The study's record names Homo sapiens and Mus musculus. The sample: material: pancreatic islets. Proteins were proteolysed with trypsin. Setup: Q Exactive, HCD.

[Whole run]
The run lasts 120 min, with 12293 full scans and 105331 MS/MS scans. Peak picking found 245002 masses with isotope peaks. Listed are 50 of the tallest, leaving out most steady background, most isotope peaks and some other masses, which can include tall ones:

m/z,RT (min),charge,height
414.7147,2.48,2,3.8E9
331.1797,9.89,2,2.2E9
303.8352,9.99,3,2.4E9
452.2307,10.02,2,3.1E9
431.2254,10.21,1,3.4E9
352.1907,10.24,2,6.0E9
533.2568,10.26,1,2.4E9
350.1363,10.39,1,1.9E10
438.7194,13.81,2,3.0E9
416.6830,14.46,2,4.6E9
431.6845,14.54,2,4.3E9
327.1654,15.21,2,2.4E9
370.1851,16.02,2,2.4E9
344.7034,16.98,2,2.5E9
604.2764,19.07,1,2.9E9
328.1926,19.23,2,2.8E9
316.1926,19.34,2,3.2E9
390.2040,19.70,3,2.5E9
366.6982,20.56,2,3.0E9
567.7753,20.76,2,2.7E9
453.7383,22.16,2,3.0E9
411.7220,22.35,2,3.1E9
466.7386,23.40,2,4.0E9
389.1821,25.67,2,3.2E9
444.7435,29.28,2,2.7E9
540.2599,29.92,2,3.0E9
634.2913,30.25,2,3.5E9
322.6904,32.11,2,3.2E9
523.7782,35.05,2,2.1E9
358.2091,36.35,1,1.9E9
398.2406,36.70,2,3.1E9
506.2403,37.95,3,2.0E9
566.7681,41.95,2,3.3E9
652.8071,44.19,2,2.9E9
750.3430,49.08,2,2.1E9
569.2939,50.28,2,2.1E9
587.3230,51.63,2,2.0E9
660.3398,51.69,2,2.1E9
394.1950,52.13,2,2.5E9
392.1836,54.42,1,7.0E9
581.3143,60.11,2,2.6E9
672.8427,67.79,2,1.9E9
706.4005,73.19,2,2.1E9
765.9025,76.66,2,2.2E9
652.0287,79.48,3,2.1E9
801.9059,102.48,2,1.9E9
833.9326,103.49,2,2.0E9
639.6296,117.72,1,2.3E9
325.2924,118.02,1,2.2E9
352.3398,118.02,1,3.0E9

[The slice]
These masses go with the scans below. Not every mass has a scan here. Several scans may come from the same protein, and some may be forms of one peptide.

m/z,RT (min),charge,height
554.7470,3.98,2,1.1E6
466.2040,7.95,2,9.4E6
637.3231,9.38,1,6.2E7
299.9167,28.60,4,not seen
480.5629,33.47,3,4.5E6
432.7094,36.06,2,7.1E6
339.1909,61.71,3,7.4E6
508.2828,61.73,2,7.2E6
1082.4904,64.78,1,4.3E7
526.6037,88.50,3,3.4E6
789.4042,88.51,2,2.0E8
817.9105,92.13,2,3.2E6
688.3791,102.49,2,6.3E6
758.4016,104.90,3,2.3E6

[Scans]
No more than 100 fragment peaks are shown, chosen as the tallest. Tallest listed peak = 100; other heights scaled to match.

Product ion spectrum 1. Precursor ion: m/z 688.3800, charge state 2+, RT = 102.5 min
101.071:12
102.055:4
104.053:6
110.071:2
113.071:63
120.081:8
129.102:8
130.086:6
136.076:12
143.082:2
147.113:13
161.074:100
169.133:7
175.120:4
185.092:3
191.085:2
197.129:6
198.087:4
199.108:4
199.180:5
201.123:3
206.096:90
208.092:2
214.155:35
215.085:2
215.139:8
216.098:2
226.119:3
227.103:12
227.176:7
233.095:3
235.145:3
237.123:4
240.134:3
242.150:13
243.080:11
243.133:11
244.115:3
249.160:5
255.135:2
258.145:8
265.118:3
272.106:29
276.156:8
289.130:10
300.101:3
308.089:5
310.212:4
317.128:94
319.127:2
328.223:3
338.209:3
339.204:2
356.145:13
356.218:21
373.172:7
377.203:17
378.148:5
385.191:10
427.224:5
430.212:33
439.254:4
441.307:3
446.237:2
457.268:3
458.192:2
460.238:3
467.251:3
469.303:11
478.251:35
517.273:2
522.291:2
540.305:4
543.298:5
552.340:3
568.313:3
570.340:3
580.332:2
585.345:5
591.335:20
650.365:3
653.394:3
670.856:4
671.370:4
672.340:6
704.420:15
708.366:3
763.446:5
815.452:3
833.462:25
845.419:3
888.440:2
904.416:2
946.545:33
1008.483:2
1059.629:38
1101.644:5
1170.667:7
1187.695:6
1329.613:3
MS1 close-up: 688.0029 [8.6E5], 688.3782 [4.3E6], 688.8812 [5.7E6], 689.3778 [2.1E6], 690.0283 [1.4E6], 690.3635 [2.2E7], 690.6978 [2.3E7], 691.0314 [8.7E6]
Fragment annotation:
147.113 y1 +K
276.156 y2 +E
377.203 y3 +T
478.251 y4 +T
591.335 y5 +I
704.420 y6 +I
833.462 y7 +E
946.545 y8 +L
1059.629 y9 +L
1187.695 y10 +Q
317.128 b2 +[Carbamidomethyl]-MQ
430.212 b3 +L
543.298 b4 +L
672.340 b5 +E
129.102 y1-H2O
130.086 y1-NH3
258.145 y2-H2O
460.238 y4-H2O
815.452 y7-H2O
1170.667 y10-NH3
585.345 y10-H2O++
300.101 b2-NH3
161.074 a1
289.130 a2
197.129 int(IT-H2O)
199.180 int(LL-CO)
214.155 int(QL-CO)
215.139 int(IT)
227.176 int(LL)
242.150 int(QL)
243.133 int(LE)
310.212 int(IIT-H2O)
328.223 int(IIT)
338.209 int(LLE-H2O)
356.218 int(LLE)
457.268 int(EIIT)
469.303 int(LLEI)
101.071 imm. Q
102.055 imm. E
104.053 imm. M
Suggested sequence: [Carbamidomethyl]-MQLLEIITTEK, probability 0.90

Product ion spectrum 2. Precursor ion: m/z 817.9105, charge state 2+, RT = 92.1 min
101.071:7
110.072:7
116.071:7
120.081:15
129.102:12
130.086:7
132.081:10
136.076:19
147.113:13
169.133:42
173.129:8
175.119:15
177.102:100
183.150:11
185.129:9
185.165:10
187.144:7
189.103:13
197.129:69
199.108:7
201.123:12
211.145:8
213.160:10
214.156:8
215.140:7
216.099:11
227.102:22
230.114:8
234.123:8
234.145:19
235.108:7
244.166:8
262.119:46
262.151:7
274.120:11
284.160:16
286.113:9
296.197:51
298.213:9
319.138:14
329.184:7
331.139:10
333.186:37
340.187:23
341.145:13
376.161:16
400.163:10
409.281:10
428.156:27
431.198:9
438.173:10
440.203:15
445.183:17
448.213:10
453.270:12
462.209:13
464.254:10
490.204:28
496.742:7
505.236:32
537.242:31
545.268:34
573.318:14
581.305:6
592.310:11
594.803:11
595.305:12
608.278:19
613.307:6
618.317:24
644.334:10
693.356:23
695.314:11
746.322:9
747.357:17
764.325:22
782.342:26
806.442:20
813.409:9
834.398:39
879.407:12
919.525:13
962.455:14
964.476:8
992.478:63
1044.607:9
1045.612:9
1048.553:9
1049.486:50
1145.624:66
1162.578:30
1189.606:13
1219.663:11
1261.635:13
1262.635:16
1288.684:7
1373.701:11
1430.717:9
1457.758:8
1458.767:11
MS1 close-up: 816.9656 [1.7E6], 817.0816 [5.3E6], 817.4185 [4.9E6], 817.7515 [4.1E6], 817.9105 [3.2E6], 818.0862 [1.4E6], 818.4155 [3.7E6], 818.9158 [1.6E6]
Fragment annotation:
147.113 y1 +K
234.145 y2 +S
464.254 y4 +MV
592.310 y5 +Q
693.356 y6 +T
806.442 y7 +L
919.525 y8 +L
1048.553 y9 +E
1145.624 y10 +P
573.318 y10++
1373.701 y13 +GGN
1430.717 y14 +G
262.119 b2 +[Carbamidomethyl]-FG
319.138 b3 +G
376.161 b4 +G
490.204 b5 +N
129.102 y1-H2O
130.086 y1-NH3
177.102 a1
234.123 a2
462.209 a5
286.113 int(GGGN)
340.187 int(PEL)
341.145 int(NPE)
453.270 int(PELL)
101.071 imm. Q
120.081 imm. F
Suggested sequence: [Carbamidomethyl]-FGGGNPELLTQMVSK, probability 0.90

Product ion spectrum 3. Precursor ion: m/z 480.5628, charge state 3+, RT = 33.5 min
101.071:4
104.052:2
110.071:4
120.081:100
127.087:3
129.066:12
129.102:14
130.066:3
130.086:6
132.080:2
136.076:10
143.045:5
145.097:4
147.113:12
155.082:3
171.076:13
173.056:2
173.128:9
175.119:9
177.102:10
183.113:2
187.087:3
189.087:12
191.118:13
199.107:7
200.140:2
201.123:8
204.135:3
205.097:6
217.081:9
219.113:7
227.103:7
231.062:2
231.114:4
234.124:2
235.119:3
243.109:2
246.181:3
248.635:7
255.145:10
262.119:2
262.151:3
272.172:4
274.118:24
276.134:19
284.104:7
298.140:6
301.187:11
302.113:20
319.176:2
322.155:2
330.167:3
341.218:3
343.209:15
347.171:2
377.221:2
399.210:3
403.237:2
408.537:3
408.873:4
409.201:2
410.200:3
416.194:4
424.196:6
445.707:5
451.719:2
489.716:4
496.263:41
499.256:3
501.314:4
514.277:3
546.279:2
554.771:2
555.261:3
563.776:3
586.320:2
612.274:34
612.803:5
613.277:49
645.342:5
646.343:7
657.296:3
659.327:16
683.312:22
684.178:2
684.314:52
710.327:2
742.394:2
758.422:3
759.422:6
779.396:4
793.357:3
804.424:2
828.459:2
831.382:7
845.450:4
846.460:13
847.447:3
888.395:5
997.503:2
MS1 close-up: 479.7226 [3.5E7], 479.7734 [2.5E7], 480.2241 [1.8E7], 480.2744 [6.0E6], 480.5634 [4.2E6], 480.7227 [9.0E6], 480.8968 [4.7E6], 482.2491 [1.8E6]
Fragment annotation:
147.113 y1 +K
246.181 y2 +V
377.221 y3 +M
514.277 y4 +H
779.396 y6 +HQ
997.503 y8 +AF
499.256 y8++
563.776 y9++ +E
408.537 y10+++ +P
217.081 b2 +TD
129.102 y1-H2O
130.086 y1-NH3
554.771 y9-H2O++
555.261 y9-NH3++
189.087 a2
298.140 int(PEA)
710.327 int(PEAFHQ)
101.071 imm. Q
104.052 imm. M
110.071 imm. H
120.081 imm. F
408.873 y10+++ isotope
Suggested sequence: TDPEAFHQHMVK, probability 0.99

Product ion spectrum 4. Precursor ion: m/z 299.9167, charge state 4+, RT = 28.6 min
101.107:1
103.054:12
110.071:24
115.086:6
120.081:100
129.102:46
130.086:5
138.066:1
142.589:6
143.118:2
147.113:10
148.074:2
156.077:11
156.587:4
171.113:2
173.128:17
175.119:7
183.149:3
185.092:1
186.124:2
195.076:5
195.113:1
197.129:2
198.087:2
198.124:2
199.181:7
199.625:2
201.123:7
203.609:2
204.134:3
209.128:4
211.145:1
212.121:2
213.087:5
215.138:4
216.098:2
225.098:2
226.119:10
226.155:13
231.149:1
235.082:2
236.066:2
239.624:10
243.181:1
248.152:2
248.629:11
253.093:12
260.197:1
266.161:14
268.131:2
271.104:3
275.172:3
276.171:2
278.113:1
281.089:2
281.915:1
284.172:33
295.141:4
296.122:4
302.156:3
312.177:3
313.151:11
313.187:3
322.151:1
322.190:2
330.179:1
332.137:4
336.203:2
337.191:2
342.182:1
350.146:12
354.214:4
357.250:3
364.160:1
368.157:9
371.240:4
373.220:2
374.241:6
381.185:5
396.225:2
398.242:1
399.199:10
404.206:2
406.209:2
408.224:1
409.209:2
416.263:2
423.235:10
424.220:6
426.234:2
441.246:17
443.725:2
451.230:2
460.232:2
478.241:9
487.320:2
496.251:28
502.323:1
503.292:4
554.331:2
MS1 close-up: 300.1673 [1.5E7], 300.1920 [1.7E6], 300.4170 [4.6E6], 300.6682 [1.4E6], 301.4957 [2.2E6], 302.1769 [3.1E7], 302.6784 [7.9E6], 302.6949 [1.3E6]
Fragment annotation:
147.113 y1 +K
284.172 y2 +H
142.589 y2++
399.199 y3 +D
496.251 y4 +P
248.629 y4++
276.171 b2 +FK
373.220 b3 +P
129.102 y1-H2O
130.086 y1-NH3
266.161 y2-H2O
381.185 y3-H2O
478.241 y4-H2O
239.624 y4-H2O++
404.206 y7-NH3++
295.141 int(PQS-H2O)
313.151 int(PQS)
350.146 int(PDH)
354.214 int(KPQ)
426.234 int(PQSL)
441.246 int(KPQS)
101.107 imm. K
110.071 imm. H
120.081 imm. F
Suggested sequence: FKPQSLPDHK, probability 0.99

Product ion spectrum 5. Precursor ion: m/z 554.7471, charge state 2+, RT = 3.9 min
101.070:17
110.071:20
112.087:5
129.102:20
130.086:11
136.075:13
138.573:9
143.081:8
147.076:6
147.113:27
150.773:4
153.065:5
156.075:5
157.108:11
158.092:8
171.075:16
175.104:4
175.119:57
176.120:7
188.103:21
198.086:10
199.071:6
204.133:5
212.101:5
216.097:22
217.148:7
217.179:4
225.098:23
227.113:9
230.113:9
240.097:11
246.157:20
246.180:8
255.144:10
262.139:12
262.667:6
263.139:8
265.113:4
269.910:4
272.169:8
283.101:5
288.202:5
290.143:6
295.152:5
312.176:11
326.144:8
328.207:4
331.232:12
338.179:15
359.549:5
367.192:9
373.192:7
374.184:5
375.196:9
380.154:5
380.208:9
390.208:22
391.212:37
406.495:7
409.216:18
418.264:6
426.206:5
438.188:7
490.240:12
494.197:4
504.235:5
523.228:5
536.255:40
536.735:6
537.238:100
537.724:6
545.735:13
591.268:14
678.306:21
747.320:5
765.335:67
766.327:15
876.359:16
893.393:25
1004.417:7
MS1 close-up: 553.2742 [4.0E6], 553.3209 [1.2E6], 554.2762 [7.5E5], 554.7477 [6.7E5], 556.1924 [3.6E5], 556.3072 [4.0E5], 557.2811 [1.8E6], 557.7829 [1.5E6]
Fragment annotation:
175.119 y1 +R
246.157 y2 +A
375.196 y3 +E
504.235 y4 +E
591.268 y5 +S
678.306 y6 +S
765.335 y7 +S
893.393 y8 +Q
216.097 b2 +NT
157.108 y1-H2O
158.092 y1-NH3
747.320 y7-H2O
876.359 y8-NH3
438.188 y8-H2O++
198.086 b2-H2O
199.071 b2-NH3
326.144 b3-H2O
188.103 a2
545.735 p-H2O++
101.070 imm. Q
112.087 imm. R-NH3
176.120 y1 isotope
Suggested sequence: NTQSSSEEAR, probability 0.99

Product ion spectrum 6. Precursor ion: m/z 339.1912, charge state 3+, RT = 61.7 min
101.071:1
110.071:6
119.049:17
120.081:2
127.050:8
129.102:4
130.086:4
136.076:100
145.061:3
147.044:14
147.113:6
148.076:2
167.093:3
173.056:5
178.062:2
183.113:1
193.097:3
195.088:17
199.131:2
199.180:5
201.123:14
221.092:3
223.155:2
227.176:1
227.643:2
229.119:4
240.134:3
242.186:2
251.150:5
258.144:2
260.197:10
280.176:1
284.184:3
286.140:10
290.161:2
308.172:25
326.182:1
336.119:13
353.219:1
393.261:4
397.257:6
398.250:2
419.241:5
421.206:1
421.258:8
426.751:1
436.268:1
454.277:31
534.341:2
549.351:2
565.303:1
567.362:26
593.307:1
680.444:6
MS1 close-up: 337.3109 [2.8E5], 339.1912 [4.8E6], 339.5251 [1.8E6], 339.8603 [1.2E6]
Fragment annotation:
147.113 y1 +K
260.197 y2 +L
397.257 y3 +H
199.131 y3++
454.277 y4 +G
227.643 y4++
567.362 y5 +L
284.184 y5++
680.444 y6 +L
426.751 y8++ +GD
221.092 b2 +YG
336.119 b3 +D
129.102 y1-H2O
130.086 y1-NH3
242.186 y2-H2O
436.268 y4-H2O
193.097 a2
145.061 int(GD-CO)
167.093 int(GH-CO)
173.056 int(GD)
195.088 int(GH)
199.180 int(LL-CO)
201.123 int(DL-CO)
223.155 int(HL-CO)
227.176 int(LL)
229.119 int(DL)
251.150 int(HL)
286.140 int(GDL)
308.172 int(LGH)
421.258 int(LLGH)
110.071 imm. H
136.076 imm. Y
Suggested sequence: YGDLLGHLK, probability 0.99

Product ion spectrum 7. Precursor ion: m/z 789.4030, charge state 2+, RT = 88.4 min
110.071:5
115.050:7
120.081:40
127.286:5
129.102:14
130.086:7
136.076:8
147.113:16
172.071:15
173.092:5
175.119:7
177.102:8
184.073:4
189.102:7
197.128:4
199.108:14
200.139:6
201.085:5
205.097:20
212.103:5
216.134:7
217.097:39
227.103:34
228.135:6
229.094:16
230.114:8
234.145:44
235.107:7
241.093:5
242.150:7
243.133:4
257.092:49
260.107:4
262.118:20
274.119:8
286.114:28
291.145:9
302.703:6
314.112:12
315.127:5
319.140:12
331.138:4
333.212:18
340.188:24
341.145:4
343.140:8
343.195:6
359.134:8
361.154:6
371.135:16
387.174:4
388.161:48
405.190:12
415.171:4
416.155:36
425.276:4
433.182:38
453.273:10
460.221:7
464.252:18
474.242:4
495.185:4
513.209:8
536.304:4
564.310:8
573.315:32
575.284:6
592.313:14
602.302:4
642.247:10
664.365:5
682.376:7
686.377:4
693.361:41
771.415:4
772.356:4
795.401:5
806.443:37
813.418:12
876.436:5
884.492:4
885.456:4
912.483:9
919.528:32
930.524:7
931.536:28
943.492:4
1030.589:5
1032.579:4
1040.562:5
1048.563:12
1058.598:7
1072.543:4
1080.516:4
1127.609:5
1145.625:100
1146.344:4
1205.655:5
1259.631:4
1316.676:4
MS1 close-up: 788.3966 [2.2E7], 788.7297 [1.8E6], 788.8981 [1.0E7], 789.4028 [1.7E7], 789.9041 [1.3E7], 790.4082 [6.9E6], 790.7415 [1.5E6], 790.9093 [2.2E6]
Relative to scan 2, this peptide measures about 57.01 Da lighter. The peaks in common include scan 2's y4, y5, y6, y7, y8, y9, y10 and y10++. Moved by the same mass: that scan's b2 to 205.097, b3 to 262.118, b4 to 319.140, b5 to 433.182, y13 to 1316.676 (y12 here).
Fragment annotation:
147.113 y1 +K
234.145 y2 +S
333.212 y3 +V
464.252 y4 +M
592.313 y5 +Q
693.361 y6 +T
806.443 y7 +L
919.528 y8 +L
1048.563 y9 +E
1145.625 y10 +P
573.315 y10++
1316.676 y12 +GN
205.097 b2 +FG
262.118 b3 +G
319.140 b4 +G
433.182 b5 +N
772.356 b8 +PEL
885.456 b9 +L
129.102 y1-H2O
130.086 y1-NH3
216.134 y2-H2O
575.284 y5-NH3
1127.609 y10-H2O
564.310 y10-H2O++
415.171 b5-H2O
416.155 b5-NH3
513.209 b6-NH3
642.247 b7-NH3
177.102 a2
291.145 a4
405.190 a5
115.050 int(GG)
172.071 int(GN)
199.108 int(PE-CO)
212.103 int(NP)
227.103 int(PE)
229.094 int(GGN)
230.114 int(TQ)
243.133 int(EL)
260.107 int(QM)
286.114 int(GGGN)
340.188 int(PEL)
341.145 int(NPE)
343.140 int(TQM-H2O)
343.195 int(LTQ)
361.154 int(TQM)
453.273 int(PELL)
460.221 int(TQMV)
682.376 int(PELLTQ)
120.081 imm. F
Suggested sequence: FGGGNPELLTQMVSK, probability 0.99

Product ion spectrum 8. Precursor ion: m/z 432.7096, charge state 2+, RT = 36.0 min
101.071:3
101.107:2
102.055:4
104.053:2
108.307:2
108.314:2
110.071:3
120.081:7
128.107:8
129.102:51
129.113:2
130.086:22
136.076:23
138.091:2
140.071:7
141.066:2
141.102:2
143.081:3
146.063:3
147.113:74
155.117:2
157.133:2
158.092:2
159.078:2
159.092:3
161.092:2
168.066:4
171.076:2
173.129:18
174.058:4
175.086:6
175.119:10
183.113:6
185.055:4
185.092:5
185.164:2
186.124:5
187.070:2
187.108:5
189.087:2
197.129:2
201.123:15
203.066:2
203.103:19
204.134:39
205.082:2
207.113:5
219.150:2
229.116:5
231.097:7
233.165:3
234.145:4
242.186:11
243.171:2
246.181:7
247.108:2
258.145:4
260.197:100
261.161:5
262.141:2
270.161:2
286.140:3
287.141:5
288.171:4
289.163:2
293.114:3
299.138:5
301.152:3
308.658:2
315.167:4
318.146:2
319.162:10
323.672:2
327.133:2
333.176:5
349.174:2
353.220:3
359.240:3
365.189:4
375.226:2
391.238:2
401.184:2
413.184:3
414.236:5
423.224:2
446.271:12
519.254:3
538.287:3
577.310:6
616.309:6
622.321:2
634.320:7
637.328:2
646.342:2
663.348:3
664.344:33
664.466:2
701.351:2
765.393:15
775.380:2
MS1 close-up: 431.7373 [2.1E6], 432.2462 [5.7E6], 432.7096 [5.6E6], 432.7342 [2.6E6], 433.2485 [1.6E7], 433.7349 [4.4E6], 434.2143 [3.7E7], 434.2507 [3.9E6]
Fragment annotation: no assignments
Suggested sequence: no peptide assigned

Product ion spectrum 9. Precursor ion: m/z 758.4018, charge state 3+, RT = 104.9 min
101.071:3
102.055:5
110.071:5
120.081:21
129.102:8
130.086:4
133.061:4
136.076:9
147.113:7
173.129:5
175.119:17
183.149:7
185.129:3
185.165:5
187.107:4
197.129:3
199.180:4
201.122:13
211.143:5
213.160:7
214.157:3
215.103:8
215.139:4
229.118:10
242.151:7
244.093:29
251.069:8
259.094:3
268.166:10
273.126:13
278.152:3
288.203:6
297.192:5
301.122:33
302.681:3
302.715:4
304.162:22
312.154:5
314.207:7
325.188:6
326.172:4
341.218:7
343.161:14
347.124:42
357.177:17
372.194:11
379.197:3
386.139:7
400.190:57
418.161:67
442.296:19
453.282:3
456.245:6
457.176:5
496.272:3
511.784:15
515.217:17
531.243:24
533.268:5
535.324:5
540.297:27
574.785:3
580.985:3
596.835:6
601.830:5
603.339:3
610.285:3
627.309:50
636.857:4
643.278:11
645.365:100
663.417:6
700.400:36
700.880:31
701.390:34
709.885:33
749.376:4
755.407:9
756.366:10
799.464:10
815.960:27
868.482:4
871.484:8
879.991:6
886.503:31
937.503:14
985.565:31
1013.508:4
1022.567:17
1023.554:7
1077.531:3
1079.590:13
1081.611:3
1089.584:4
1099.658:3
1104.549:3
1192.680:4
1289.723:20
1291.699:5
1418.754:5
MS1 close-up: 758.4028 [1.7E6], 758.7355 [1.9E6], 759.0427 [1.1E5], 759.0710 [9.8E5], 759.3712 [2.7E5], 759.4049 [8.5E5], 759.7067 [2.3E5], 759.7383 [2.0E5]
Fragment annotation: no assignments
Suggested sequence: unknown

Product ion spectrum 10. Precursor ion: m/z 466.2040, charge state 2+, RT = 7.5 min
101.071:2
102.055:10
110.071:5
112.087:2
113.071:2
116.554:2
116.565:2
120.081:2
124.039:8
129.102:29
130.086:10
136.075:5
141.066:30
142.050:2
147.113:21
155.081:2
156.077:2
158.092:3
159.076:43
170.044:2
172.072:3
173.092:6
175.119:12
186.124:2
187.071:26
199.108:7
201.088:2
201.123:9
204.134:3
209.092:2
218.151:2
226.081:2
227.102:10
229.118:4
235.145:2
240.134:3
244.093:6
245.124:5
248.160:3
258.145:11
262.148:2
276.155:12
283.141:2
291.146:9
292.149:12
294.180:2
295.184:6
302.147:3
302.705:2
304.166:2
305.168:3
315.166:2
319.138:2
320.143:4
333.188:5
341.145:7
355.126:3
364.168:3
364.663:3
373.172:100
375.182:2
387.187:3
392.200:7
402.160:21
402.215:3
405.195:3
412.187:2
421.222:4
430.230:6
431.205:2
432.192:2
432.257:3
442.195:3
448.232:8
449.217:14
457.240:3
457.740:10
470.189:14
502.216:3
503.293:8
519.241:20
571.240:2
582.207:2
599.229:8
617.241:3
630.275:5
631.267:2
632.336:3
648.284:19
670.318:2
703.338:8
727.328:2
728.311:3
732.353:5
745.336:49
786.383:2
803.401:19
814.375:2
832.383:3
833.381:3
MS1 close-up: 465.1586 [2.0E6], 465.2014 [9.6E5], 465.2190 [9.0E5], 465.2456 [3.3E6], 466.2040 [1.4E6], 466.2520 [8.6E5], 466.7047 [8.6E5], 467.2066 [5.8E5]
Fragment annotation:
147.113 y1 +K
276.155 y2 +E
405.195 y3 +E
519.241 y4 +N
648.284 y5 +E
745.336 y6 +P
373.172 y6++
187.071 b2 +GE
129.102 y1-H2O
130.086 y1-NH3
258.145 y2-H2O
387.187 y3-H2O
502.216 y4-NH3
630.275 y5-H2O
727.328 y6-H2O
728.311 y6-NH3
364.168 y6-H2O++
364.663 y6-NH3++
159.076 a2
199.108 int(EP-CO)
209.092 int(EP-H2O)
226.081 int(EN-H2O)
227.102 int(EP)
244.093 int(EN)
341.145 int(PEN)
470.189 int(EPEN)
599.229 int(PENEE)
102.055 imm. E
Suggested sequence: GEPENEEK, probability 0.99

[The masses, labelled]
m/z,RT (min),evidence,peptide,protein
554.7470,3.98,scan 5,NTQSSSEEAR,NBAS
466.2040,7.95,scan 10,GEPENEEK,HP1BP3
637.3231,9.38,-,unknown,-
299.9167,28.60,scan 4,FKPQSLPDHK,FUCA1
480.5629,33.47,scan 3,TDPEAFHQHMVK,NBAS
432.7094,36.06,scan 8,unknown,-
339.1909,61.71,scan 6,YGDLLGHLK,CLN5
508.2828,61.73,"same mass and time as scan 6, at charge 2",YGDLLGHLK,CLN5
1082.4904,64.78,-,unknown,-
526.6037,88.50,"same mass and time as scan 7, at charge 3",FGGGNPELLTQMVSK,HADHA
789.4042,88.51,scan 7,FGGGNPELLTQMVSK,HADHA
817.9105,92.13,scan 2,[Carbamidomethyl]-FGGGNPELLTQMVSK,HADHA
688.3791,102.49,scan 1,[Carbamidomethyl]-MQLLEIITTEK,HADHA
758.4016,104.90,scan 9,unknown,-

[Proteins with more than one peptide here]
- Scans 1, 2 and 7: 2 peptides of Trifunctional enzyme subunit alpha, mitochondrial (HADHA, P40939). These scans cover residues 506-516 and 611-625 of its 763 residues.
- Scans 3 and 5: 2 peptides of NBAS subunit of NRZ tethering complex (NBAS, A2RRP1). These scans cover residues 1064-1073 and 1734-1745 of its 2371 residues.